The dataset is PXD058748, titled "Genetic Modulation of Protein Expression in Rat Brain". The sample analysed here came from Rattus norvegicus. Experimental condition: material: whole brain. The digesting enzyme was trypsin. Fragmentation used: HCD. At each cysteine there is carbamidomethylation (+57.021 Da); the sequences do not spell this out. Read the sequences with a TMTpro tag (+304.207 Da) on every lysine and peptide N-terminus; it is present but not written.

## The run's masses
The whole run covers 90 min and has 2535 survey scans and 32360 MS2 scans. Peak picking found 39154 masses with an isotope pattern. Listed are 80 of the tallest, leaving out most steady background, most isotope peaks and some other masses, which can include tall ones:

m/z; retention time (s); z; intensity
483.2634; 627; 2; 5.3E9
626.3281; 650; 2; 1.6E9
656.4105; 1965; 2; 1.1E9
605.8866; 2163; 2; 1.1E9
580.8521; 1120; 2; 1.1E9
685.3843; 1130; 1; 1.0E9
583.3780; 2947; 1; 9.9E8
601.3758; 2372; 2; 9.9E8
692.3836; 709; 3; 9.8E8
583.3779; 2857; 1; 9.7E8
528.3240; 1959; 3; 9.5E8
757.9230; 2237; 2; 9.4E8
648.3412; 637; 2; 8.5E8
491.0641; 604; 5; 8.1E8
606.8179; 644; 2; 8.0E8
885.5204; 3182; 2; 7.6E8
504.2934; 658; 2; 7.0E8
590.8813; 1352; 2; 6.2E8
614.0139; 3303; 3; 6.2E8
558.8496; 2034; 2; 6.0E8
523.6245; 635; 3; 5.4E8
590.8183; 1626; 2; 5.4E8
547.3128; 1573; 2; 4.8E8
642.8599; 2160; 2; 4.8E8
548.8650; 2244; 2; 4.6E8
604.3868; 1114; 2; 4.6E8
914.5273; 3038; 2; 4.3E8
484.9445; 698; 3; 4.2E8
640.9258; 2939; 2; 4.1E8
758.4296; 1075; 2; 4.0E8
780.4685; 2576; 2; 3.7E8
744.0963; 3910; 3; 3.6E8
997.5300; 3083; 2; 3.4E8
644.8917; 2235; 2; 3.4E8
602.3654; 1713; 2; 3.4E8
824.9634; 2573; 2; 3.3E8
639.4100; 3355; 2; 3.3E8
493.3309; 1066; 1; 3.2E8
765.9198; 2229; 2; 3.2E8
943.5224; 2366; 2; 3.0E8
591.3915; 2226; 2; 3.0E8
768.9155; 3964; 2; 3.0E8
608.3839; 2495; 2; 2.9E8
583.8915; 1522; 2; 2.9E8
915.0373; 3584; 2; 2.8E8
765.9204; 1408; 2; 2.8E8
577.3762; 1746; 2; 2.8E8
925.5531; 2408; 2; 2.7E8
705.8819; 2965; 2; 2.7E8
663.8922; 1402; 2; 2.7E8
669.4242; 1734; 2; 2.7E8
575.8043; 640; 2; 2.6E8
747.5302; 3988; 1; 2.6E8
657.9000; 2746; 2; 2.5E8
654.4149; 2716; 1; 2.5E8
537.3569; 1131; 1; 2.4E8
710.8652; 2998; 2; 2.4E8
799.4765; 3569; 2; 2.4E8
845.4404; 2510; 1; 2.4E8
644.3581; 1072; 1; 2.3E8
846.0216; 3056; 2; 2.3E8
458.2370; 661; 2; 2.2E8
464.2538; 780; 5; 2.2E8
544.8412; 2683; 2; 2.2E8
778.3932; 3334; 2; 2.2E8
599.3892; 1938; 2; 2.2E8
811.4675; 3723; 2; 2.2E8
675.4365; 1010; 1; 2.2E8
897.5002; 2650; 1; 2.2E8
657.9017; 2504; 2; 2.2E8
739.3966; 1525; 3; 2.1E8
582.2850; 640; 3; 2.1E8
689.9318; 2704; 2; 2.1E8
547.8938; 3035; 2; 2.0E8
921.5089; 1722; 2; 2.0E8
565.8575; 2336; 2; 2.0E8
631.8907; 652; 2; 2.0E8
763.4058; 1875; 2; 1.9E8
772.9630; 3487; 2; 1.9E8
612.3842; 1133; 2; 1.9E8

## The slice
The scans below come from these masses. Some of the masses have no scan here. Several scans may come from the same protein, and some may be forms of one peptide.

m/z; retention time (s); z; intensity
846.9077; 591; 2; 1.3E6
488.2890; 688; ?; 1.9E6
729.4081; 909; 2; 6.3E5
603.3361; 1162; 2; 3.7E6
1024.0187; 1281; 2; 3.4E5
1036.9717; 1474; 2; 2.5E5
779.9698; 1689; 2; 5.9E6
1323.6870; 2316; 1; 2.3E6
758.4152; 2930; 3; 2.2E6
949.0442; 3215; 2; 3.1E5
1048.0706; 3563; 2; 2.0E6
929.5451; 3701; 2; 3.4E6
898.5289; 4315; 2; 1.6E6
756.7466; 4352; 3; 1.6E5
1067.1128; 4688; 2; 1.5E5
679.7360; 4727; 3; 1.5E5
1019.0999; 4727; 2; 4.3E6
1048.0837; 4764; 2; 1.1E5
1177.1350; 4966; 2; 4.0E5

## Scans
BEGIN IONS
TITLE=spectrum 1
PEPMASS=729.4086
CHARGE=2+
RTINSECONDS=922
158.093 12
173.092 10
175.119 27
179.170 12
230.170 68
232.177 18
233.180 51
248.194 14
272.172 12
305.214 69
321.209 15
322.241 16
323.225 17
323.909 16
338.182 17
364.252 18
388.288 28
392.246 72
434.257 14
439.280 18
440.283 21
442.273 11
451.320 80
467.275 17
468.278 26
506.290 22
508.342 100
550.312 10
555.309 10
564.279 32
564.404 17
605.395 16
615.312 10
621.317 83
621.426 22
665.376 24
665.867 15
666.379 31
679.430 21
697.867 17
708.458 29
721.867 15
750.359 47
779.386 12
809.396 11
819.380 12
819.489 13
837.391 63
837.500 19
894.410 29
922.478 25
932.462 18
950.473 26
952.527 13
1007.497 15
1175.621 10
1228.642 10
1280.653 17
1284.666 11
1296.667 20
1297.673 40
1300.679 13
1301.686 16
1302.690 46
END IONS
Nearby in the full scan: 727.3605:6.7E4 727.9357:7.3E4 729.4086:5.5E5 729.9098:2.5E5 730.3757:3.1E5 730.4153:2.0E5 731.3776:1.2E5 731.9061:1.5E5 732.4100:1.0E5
Fragment assignments: 451.320 is y1; 508.342 is y2; 621.426 is y3; 708.458 is y4; 837.500 is y5; 952.527 is y6; 392.246 is b1; 506.290 is b2; 621.317 is b3; 750.359 is b4; 837.391 is b5; 950.473 is b6; 1007.497 is b7; 819.489 is y5-H2O; 819.380 is b5-H2O; 932.462 is b6-H2O; 364.252 is a1; 809.396 is a5; 922.478 is a6; 305.214 is tag ion
Best match: SNDESIGK
Posterior probability: 99%
From: Integrator complex subunit 1 (Ints1, F1M8D7)

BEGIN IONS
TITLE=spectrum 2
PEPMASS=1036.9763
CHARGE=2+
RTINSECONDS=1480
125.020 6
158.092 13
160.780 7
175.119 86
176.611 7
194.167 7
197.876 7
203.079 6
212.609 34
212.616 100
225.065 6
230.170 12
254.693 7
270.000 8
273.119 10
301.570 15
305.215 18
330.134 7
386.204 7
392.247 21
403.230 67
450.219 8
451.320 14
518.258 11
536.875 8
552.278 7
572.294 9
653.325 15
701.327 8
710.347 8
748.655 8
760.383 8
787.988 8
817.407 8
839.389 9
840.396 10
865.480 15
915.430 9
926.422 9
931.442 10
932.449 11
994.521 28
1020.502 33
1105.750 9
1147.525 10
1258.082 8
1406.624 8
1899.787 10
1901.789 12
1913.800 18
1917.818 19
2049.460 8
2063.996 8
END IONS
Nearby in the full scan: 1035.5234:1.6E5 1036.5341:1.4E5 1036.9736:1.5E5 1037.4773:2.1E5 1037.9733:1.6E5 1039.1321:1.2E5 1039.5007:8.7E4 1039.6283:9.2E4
Fragment assignments: 175.119 is y1; 403.230 is y3; 518.258 is y4; 760.383 is y6; 817.407 is y7; 931.442 is y8; 1147.525 is y10; 392.247 is b1; 552.278 is b2; 653.325 is b3; 710.347 is b4; 839.389 is b5; 926.422 is b6; 158.092 is y1-NH3; 273.119 is y2-NH3; 386.204 is y3-NH3; 305.215 is tag ion; 840.396 is b5 iso1; 932.449 is y8 iso1
Best match: SCTGESSENGLEDIDR
Posterior probability: 99%
From: Ribosome quality control complex subunit TCF25 (Tcf25, A0A8I6ASZ5)

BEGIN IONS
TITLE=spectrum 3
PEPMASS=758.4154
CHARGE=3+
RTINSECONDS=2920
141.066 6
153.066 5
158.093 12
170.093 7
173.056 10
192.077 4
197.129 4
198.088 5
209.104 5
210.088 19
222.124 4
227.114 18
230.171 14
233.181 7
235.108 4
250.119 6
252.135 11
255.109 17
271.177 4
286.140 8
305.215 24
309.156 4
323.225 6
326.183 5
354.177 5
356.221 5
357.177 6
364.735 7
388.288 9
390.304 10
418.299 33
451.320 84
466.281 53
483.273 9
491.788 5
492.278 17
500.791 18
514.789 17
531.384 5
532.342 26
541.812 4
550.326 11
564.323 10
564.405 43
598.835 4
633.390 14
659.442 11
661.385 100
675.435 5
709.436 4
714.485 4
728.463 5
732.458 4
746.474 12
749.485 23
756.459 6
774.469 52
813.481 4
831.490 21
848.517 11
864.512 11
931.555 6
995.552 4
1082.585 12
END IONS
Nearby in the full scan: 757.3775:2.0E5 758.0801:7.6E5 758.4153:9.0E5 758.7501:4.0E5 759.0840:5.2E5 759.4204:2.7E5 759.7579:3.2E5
Fragment assignments: 451.320 is y1; 564.405 is y2; 749.485 is y4; 864.512 is y5; 995.552 is y6; 1082.585 is y7; 418.299 is b1; 532.342 is b2; 661.385 is b3; 774.469 is b4; 831.490 is b5; 675.435 is y3-NH3; 732.458 is y4-NH3; 756.459 is b4-H2O; 813.481 is b5-H2O; 390.304 is a1; 633.390 is a3; 746.474 is a4; 173.056 is internal DG; 357.177 is internal NEI; 305.215 is tag ion
Best match: LNEIGM[Oxidation]NVSMDGQLK
Posterior probability: 90%
From: Microtubule-associated protein (Map4, A0A8I5ZRQ1)

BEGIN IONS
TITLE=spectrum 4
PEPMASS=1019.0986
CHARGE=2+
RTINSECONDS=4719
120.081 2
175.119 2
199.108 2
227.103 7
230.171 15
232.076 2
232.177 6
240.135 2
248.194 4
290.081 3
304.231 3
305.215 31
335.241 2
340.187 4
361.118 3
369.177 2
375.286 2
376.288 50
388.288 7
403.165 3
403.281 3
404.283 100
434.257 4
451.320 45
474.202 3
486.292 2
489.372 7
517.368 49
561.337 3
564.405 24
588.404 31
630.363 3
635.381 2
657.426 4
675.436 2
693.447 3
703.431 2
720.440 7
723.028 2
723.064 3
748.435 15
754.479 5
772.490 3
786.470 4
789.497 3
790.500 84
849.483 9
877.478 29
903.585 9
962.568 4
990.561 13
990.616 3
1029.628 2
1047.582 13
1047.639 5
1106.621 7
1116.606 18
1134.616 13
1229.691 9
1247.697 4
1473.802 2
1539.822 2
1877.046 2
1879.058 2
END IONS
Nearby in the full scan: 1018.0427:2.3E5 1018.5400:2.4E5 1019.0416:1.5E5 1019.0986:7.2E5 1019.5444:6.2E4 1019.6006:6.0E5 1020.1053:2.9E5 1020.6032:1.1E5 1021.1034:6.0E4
Fragment assignments: 451.320 is y1; 564.405 is y2; 693.447 is y3; 790.500 is y4; 903.585 is y5; 990.616 is y6; 1047.639 is y7; 404.283 is b1; 517.368 is b2; 588.404 is b3; 748.435 is b4; 877.478 is b5; 990.561 is b6; 1047.582 is b7; 1134.616 is b8; 1247.697 is b9; 1473.802 is b11; 675.436 is y3-H2O; 772.490 is y4-H2O; 1029.628 is y7-H2O; 1116.606 is b8-H2O; 1229.691 is b9-H2O; 376.288 is a1; 489.372 is a2; 720.440 is a4; 849.483 is a5; 962.568 is a6; 1106.621 is a8; 199.108 is internal PE-CO; 227.103 is internal PE; 232.076 is internal AC; 290.081 is internal CE; 340.187 is internal LPE; 361.118 is internal ACE; 403.165 is internal CEL; 474.202 is internal IACE; 305.215 is tag ion
Best match: VIACELGSLPELK
Posterior probability: 99%
From: Leucine--tRNA ligase, cytoplasmic (Lars1, Q5PPJ6)

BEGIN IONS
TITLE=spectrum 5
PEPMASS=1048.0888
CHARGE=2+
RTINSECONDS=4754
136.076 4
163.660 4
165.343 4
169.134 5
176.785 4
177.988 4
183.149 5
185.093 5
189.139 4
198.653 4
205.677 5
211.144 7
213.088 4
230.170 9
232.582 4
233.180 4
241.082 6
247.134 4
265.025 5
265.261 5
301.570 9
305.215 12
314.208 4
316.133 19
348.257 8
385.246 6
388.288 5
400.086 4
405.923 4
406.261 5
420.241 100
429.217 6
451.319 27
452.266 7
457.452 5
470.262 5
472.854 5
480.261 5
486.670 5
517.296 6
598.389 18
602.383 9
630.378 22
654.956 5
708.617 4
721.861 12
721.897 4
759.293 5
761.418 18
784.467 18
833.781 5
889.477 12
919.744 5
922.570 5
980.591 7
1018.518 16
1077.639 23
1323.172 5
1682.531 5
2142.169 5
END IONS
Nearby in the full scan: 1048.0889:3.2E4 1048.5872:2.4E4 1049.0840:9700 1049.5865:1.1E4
Fragment assignments: 451.319 is y1; 598.389 is y2; 784.467 is y3; 980.591 is y5; 1077.639 is y6; 420.241 is b1; 517.296 is b2; 630.378 is b3; 761.418 is b4; 889.477 is b5; 1018.518 is b6; 602.383 is a3; 183.149 is internal PL-CO; 211.144 is internal PL; 480.261 is internal PPVW; 305.215 is tag ion
Best match: DPLMQEPPVWFK
Posterior probability: 90%
From: Sigma intracellular receptor 2 (Tmem97, Q5U3Y7)

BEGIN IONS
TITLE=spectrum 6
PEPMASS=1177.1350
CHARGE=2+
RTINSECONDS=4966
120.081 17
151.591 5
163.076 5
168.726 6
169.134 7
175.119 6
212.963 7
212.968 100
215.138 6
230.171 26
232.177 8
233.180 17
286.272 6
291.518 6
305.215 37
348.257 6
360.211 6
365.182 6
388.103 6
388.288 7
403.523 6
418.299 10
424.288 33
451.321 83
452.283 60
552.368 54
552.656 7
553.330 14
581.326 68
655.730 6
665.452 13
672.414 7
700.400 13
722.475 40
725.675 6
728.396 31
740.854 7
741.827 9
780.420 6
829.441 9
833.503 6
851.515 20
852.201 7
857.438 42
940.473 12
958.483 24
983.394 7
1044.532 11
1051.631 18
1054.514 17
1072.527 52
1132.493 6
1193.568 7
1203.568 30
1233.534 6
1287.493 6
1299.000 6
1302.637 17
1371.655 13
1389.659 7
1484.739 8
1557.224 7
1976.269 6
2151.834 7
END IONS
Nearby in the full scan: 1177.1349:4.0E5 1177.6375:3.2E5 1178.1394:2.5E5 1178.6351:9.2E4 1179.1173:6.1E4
Fragment assignments: 451.321 is y1; 552.368 is y2; 665.452 is y3; 722.475 is y4; 851.515 is y5; 1051.631 is y7; 452.283 is b1; 581.326 is b2; 728.396 is b3; 857.438 is b4; 958.483 is b5; 1072.527 is b6; 1203.568 is b7; 1302.637 is b8; 1389.659 is b9; 833.503 is y5-H2O; 940.473 is b5-H2O; 1054.514 is b6-H2O; 1371.655 is b9-H2O; 1484.739 is b10-H2O; 424.288 is a1; 553.330 is a2; 700.400 is a3; 829.441 is a4; 1044.532 is a6; 215.138 is internal LT; 120.081 is immonium F; 305.215 is tag ion
Best match: FEFETNMVSLEGLTK
Posterior probability: 99%
From: Triple functional domain protein (Trio, F1M0Z1)

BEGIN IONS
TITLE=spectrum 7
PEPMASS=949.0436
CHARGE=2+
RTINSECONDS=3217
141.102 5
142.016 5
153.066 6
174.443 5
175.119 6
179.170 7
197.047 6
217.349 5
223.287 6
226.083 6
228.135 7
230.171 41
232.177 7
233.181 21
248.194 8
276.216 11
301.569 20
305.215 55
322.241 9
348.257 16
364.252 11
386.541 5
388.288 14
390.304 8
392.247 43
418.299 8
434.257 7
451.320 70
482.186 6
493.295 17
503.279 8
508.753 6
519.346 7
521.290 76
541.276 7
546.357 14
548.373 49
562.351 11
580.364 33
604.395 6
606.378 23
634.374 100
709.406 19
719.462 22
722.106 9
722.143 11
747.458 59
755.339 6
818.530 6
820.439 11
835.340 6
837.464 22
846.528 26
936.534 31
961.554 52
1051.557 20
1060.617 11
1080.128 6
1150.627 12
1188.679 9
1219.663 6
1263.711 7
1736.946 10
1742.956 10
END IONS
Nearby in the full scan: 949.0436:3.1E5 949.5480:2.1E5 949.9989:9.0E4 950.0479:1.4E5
Fragment assignments: 451.320 is y1; 580.364 is y2; 709.406 is y3; 837.464 is y4; 936.534 is y5; 1051.557 is y6; 1150.627 is y7; 1263.711 is y8; 392.247 is b1; 521.290 is b2; 634.374 is b3; 747.458 is b4; 846.528 is b5; 961.554 is b6; 1060.617 is b7; 1188.679 is b8; 562.351 is y2-H2O; 820.439 is y4-NH3; 503.279 is b2-H2O; 364.252 is a1; 493.295 is a2; 606.378 is a3; 719.462 is a4; 818.530 is a5; 228.135 is internal VQ; 305.215 is tag ion
Best match: SELIVDVQEEK
Posterior probability: 99%
From: Sodium-dependent neutral amino acid transporter B(0)AT2 (Slc6a15, Q08469)

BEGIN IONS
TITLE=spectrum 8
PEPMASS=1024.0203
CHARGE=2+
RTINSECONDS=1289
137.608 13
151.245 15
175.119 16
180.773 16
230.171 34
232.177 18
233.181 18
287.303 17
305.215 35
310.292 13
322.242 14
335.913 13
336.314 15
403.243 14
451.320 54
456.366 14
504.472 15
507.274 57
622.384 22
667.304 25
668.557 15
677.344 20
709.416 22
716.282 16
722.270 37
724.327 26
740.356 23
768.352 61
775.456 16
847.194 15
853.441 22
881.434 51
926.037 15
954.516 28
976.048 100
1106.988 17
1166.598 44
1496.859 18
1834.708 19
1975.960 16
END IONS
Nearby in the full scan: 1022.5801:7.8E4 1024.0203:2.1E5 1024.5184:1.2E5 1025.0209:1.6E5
Fragment assignments: 451.320 is y1; 622.384 is y3; 709.416 is y4; 954.516 is y7; 1166.598 is y9; 507.274 is b2; 667.304 is b3; 768.352 is b4; 881.434 is b5; 740.356 is a4; 853.441 is a5; 305.215 is tag ion
Best match: SDCTLPDSASSGNK
Posterior probability: 99%
From: Ribosome quality control complex subunit TCF25 (Tcf25, A0A8I6ASZ5)

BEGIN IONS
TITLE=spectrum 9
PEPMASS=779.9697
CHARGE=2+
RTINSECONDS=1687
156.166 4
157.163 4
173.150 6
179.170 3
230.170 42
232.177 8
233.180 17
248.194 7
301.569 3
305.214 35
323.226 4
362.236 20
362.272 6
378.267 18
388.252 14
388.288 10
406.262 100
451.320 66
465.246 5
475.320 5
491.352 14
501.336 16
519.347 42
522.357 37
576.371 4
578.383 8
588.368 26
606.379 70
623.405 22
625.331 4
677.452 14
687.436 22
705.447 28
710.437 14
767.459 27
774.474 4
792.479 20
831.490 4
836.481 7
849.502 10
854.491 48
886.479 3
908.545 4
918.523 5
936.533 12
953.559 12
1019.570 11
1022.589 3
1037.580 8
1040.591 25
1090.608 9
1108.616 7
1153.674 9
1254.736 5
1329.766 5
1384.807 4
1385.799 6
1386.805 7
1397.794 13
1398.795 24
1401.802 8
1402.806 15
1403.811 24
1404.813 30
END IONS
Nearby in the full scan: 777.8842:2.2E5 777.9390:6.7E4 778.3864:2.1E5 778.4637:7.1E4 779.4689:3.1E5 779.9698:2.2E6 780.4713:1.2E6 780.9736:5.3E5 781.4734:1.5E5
Fragment assignments: 451.320 is y1; 522.357 is y2; 623.405 is y3; 710.437 is y4; 767.459 is y5; 854.491 is y6; 953.559 is y7; 1040.591 is y8; 1153.674 is y9; 406.262 is b1; 519.347 is b2; 606.379 is b3; 705.447 is b4; 792.479 is b5; 849.502 is b6; 936.533 is b7; 1037.580 is b8; 1108.616 is b9; 836.481 is y6-H2O; 1022.589 is y8-H2O; 501.336 is b2-H2O; 588.368 is b3-H2O; 687.436 is b4-H2O; 774.474 is b5-H2O; 831.490 is b6-H2O; 918.523 is b7-H2O; 1019.570 is b8-H2O; 1090.608 is b9-H2O; 378.267 is a1; 491.352 is a2; 578.383 is a3; 677.452 is a4; 305.214 is tag ion
Best match: TISVSGSTAK
Posterior probability: 99%
From: Dmx-like 2 (Dmxl2, A0A8I5ZMW1)

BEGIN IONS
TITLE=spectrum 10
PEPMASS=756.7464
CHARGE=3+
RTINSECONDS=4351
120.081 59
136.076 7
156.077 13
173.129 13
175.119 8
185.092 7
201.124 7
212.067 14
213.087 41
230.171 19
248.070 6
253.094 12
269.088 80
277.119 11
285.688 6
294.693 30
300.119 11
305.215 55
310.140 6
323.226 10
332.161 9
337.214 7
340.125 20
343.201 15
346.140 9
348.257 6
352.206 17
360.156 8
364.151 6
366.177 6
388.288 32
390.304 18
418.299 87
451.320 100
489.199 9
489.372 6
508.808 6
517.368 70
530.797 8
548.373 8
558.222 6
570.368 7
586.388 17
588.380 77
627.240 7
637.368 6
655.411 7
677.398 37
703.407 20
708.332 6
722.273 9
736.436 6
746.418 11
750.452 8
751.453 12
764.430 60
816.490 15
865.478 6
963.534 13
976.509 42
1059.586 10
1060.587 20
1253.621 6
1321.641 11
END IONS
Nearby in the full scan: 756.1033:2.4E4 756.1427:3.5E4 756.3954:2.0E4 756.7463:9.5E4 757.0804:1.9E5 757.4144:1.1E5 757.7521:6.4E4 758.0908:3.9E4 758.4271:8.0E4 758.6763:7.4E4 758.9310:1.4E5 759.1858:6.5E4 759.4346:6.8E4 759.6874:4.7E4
Fragment assignments: 451.320 is y1; 588.380 is y2; 294.693 is y2++; 703.407 is y3; 352.206 is y3++; 816.490 is y4; 508.808 is y6++; 418.299 is b1; 517.368 is b2; 677.398 is b3; 764.430 is b4; 976.509 is b6; 570.368 is y2-H2O; 343.201 is y3-H2O++; 746.418 is b4-H2O; 1321.641 is b9-H2O; 390.304 is a1; 489.372 is a2; 736.436 is a4; 173.129 is internal SL-CO; 185.092 is internal SP; 201.124 is internal SL; 213.087 is internal PD; 248.070 is internal CS; 253.094 is internal DH; 277.119 is internal FE; 300.119 is internal SPD; 346.140 is internal FES-H2O; 360.156 is internal PDF; 364.151 is internal FES; 366.177 is internal LDH; 489.199 is internal PDFE; 120.081 is immonium F; 305.215 is tag ion
Best match: LVCSPDFESLLDHK
Posterior probability: 99%
From: Polymerase (RNA) III (DNA directed) polypeptide D (Polr3d, F7EKD9)

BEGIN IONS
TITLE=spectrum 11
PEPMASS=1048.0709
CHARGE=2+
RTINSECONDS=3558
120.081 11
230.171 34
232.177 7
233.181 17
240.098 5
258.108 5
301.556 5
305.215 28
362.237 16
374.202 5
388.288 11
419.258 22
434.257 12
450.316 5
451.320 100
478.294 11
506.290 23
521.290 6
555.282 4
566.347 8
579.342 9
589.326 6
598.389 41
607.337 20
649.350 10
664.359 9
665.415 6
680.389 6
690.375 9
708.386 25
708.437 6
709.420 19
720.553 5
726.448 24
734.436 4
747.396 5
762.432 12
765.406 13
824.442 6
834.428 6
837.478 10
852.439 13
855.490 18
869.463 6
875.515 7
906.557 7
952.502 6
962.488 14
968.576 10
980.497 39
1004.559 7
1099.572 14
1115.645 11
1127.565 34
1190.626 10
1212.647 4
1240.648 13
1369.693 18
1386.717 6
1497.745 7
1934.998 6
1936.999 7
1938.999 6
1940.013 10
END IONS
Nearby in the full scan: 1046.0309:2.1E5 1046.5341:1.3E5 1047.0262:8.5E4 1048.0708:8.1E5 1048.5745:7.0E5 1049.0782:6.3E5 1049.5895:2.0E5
Fragment assignments: 451.320 is y1; 598.389 is y2; 726.448 is y3; 855.490 is y4; 968.576 is y5; 1115.645 is y6; 362.237 is b1; 419.258 is b2; 506.290 is b3; 607.337 is b4; 708.386 is b5; 765.406 is b6; 852.439 is b7; 980.497 is b8; 1127.565 is b9; 1240.648 is b10; 1369.693 is b11; 1497.745 is b12; 708.437 is y3-H2O; 709.420 is y3-NH3; 837.478 is y4-H2O; 589.326 is b4-H2O; 690.375 is b5-H2O; 747.396 is b6-H2O; 834.428 is b7-H2O; 962.488 is b8-H2O; 478.294 is a3; 579.342 is a4; 680.389 is a5; 824.442 is a7; 952.502 is a8; 1099.572 is a9; 240.098 is internal EQ-H2O; 258.108 is internal EQ; 120.081 is immonium F; 305.215 is tag ion
Best match: GGSTTGSQFLEQFK
Posterior probability: 99%
From: Ubiquitin associated protein 2-like (Ubap2l, A0A8I5ZUK2)

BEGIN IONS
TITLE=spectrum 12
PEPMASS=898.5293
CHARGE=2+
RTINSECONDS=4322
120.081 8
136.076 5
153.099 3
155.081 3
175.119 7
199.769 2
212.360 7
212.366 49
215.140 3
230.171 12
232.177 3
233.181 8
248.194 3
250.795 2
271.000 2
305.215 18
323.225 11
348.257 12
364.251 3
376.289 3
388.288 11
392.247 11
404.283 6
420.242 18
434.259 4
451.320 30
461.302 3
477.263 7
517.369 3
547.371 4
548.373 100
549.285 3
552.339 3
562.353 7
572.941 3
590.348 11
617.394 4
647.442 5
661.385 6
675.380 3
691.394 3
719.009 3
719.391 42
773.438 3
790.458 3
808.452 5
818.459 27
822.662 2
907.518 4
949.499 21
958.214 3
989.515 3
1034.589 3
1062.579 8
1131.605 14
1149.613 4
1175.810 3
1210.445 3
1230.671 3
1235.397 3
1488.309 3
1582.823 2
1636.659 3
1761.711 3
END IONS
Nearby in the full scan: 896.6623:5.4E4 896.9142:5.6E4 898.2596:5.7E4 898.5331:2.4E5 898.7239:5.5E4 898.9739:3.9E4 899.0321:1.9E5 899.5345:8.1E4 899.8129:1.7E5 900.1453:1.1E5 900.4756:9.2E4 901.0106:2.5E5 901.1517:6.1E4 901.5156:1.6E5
Fragment assignments: 451.320 is y1; 548.373 is y2; 647.442 is y3; 420.242 is b1; 477.263 is b2; 590.348 is b3; 719.391 is b4; 818.459 is b5; 949.499 is b6; 1062.579 is b7; 1149.613 is b8; 1131.605 is b8-H2O; 1230.671 is b9-H2O; 392.247 is a1; 562.353 is a3; 691.394 is a4; 790.458 is a5; 1034.589 is a7; 305.215 is tag ion
Best match: DGLEVMLSVPK
Posterior probability: 99%
From: Triple functional domain protein (Trio, F1M0Z1) (or a close relative)

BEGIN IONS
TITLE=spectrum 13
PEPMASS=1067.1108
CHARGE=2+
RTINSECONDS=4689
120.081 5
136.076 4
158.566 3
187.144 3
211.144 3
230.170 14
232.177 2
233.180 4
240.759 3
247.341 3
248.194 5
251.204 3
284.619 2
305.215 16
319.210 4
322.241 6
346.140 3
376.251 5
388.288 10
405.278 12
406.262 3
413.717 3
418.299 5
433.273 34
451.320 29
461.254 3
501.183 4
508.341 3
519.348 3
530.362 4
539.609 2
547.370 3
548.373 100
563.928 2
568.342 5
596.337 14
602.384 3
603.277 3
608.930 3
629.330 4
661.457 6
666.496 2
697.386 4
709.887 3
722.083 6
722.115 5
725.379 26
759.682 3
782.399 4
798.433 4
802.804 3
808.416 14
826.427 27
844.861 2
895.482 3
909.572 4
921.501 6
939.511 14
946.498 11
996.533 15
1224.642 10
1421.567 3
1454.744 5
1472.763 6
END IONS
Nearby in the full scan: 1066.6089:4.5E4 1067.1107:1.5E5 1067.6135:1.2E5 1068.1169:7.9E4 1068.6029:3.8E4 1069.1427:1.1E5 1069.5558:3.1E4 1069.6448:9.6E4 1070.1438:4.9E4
Fragment assignments: 451.320 is y1; 548.373 is y2; 661.457 is y3; 909.572 is y5; 433.273 is b1; 596.337 is b2; 725.379 is b3; 826.427 is b4; 939.511 is b5; 996.533 is b6; 1224.642 is b8; 1472.763 is b10; 530.362 is y2-H2O; 808.416 is b4-H2O; 921.501 is b5-H2O; 1454.744 is b10-H2O; 405.278 is a1; 568.342 is a2; 697.386 is a3; 798.433 is a4; 211.144 is internal IP; 120.081 is immonium F; 136.076 is immonium Y; 305.215 is tag ion
Best match: QYETIGLDFTIPK
Posterior probability: 99%
From: Proteasome activator complex subunit 4 (Psme4, A0A0G2KAX0)

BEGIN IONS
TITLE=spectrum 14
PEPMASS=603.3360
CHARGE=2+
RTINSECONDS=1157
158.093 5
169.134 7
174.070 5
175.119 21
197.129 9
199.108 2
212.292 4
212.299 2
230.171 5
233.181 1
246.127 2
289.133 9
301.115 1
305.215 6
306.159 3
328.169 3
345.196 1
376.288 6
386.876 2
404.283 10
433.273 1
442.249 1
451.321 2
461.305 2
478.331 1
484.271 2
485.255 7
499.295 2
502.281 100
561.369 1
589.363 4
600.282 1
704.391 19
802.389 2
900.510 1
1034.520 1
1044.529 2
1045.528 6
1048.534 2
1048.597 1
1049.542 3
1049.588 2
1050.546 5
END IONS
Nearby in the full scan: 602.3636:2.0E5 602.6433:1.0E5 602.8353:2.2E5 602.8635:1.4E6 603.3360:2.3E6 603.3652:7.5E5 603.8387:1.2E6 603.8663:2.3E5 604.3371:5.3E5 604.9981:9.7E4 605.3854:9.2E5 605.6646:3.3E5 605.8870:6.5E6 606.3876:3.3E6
Fragment assignments: 175.119 is y1; 306.159 is y2; 502.281 is y4; 802.389 is y7; 404.283 is b1; 461.305 is b2; 589.363 is b3; 704.391 is b4; 900.510 is b6; 158.093 is y1-NH3; 289.133 is y2-NH3; 484.271 is y4-H2O; 485.255 is y4-NH3; 600.282 is y5-NH3; 376.288 is a1; 561.369 is a3; 169.134 is internal PV-CO; 197.129 is internal PV; 301.115 is internal GQD; 328.169 is internal PVM; 305.215 is tag ion
Best match: VGQDPVMR
Posterior probability: 99%
From: Single-stranded DNA-binding protein, mitochondrial (Ssbp1, P28042)

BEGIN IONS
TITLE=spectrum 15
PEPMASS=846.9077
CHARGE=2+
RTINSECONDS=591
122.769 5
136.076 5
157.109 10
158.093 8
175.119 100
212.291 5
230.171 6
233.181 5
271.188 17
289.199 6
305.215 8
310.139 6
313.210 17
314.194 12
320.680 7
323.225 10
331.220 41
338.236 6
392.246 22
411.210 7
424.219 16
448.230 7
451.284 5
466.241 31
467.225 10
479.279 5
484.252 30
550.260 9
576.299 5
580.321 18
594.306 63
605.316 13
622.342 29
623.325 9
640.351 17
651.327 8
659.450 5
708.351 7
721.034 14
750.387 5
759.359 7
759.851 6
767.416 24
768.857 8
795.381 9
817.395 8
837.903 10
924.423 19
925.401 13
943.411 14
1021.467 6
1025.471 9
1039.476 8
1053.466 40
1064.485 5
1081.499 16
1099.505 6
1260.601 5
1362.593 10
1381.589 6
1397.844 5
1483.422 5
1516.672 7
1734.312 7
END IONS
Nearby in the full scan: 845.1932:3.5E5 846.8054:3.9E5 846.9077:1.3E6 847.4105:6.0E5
Fragment assignments: 175.119 is y1; 331.220 is y2; 640.351 is y5; 1099.505 is y10; 550.260 is y10++; 392.246 is b1; 479.279 is b2; 594.306 is b3; 651.327 is b4; 708.351 is b5; 795.381 is b6; 924.423 is b7; 1053.466 is b8; 1362.593 is b11; 759.851 is b12++; 157.109 is y1-H2O; 158.093 is y1-NH3; 313.210 is y2-H2O; 314.194 is y2-NH3; 622.342 is y5-H2O; 623.325 is y5-NH3; 1025.471 is y9-NH3; 1081.499 is y10-H2O; 576.299 is b3-H2O; 451.284 is a2; 837.903 is precursor-H2O++; 310.139 is internal PPD; 466.241 is internal PPDR; 305.215 is tag ion
Best match: SSDGGSEEPPDRR
Posterior probability: 99%
From: Protein TANC2 (Tanc2, F1LTE0)

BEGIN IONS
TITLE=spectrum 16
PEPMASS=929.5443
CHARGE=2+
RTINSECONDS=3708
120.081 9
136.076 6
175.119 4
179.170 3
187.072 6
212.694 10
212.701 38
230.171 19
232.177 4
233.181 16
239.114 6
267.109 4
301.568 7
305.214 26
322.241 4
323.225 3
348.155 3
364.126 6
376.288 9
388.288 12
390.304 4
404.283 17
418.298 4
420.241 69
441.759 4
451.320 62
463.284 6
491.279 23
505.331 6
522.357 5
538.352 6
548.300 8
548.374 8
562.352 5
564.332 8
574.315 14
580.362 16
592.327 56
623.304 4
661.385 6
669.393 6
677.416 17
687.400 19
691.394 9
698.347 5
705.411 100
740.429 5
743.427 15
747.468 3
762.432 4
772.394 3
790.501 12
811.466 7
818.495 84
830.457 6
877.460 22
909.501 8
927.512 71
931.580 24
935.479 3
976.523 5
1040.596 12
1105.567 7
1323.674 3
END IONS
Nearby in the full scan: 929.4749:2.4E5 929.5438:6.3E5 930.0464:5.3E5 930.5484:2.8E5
Fragment assignments: 451.320 is y1; 580.362 is y2; 743.427 is y3; 830.457 is y4; 927.512 is y5; 1040.596 is y6; 420.241 is b1; 491.279 is b2; 592.327 is b3; 705.411 is b4; 818.495 is b5; 931.580 is b6; 562.352 is y2-H2O; 909.501 is y5-H2O; 574.315 is b3-H2O; 687.400 is b4-H2O; 463.284 is a2; 564.332 is a3; 677.416 is a4; 790.501 is a5; 348.155 is internal PSY; 136.076 is immonium Y; 305.214 is tag ion
Best match: DATLLLPSYEK
Posterior probability: 99%
From: E3 ubiquitin-protein ligase (Dtx3, A0A0G2JYQ5)

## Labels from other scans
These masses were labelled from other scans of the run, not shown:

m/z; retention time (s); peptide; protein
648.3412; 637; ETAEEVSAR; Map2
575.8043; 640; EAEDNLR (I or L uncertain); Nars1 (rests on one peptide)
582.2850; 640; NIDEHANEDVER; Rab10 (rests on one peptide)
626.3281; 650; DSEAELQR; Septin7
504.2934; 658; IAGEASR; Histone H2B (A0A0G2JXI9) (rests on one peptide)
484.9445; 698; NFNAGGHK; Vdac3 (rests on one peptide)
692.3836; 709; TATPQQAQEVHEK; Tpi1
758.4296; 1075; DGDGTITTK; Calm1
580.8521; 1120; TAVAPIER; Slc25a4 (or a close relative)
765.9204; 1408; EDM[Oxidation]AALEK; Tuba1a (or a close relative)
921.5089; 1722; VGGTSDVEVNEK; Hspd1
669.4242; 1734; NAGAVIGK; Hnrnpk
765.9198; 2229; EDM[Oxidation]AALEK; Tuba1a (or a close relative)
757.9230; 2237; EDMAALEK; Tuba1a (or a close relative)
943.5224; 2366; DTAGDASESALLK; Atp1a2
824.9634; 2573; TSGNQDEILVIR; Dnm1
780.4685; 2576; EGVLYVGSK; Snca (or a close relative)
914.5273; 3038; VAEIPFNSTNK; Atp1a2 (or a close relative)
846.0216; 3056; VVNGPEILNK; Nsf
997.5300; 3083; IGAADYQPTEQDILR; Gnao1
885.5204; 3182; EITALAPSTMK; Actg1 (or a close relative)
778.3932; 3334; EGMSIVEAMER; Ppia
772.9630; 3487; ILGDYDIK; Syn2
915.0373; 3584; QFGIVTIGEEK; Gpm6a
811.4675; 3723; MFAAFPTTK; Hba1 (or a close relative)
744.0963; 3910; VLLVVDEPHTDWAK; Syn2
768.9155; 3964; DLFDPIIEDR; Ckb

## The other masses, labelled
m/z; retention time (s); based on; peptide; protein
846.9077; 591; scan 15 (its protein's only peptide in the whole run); SSDGGSEEPPDRR; Tanc2 (rests on one peptide)
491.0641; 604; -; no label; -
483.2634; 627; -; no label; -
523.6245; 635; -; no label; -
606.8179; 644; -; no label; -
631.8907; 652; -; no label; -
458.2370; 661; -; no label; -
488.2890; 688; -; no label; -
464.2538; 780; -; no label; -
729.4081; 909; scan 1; SNDESIGK; Ints1
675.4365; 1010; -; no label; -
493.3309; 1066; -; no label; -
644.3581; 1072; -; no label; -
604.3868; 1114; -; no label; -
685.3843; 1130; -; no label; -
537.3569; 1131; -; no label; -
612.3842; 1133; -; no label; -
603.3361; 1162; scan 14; VGQDPVMR; Ssbp1
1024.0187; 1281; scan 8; SDCTLPDSASSGNK; Tcf25
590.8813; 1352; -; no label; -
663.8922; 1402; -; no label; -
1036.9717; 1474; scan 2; SCTGESSENGLEDIDR; Tcf25
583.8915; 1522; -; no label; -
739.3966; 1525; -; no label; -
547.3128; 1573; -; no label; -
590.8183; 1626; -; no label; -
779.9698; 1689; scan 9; TISVSGSTAK; Dmxl2
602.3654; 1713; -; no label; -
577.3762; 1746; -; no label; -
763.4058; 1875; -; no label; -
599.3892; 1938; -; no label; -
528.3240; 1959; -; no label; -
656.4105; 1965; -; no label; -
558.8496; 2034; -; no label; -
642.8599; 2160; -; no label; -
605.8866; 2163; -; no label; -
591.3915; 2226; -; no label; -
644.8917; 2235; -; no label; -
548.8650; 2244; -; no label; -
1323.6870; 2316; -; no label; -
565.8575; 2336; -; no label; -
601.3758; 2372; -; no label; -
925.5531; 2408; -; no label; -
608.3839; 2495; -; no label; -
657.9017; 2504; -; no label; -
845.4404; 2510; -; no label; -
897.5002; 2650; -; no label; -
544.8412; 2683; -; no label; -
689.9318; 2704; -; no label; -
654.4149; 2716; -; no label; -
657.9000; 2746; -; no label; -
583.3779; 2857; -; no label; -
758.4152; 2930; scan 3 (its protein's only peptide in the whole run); LNEIGM[Oxidation]NVSMDGQLK; Map4 (rests on one peptide)
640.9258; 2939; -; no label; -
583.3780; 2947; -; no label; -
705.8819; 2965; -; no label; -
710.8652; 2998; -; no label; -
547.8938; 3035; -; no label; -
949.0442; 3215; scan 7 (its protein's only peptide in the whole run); SELIVDVQEEK; Slc6a15 (rests on one peptide)
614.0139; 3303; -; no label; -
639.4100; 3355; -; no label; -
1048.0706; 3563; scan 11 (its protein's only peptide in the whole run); GGSTTGSQFLEQFK; Ubap2l (rests on one peptide)
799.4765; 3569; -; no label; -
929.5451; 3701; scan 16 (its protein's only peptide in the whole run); DATLLLPSYEK; Dtx3 (rests on one peptide)
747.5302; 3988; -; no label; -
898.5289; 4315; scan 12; DGLEVMLSVPK; Trio (or a close relative)
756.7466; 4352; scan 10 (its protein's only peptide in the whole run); LVCSPDFESLLDHK; Polr3d (rests on one peptide)
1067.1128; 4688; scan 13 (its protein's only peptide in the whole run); QYETIGLDFTIPK; Psme4 (rests on one peptide)
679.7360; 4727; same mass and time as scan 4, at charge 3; VIACELGSLPELK; Lars1
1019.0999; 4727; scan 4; VIACELGSLPELK; Lars1
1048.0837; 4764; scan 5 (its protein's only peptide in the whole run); DPLMQEPPVWFK; Tmem97 (rests on one peptide)
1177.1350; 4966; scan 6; FEFETNMVSLEGLTK; Trio

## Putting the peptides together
- Scans 2 and 8: 2 peptides of Ribosome quality control complex subunit TCF25 (Tcf25, A0A8I6ASZ5). These scans cover residues 81-94 and 138-153 of its 666 residues.
- Scans 6 and 12: 2 peptides of Triple functional domain protein (Trio, F1M0Z1). These scans cover residues 177-191 and 1452-1462 of its 3100 residues. 1 of the peptides could also come from a close relative.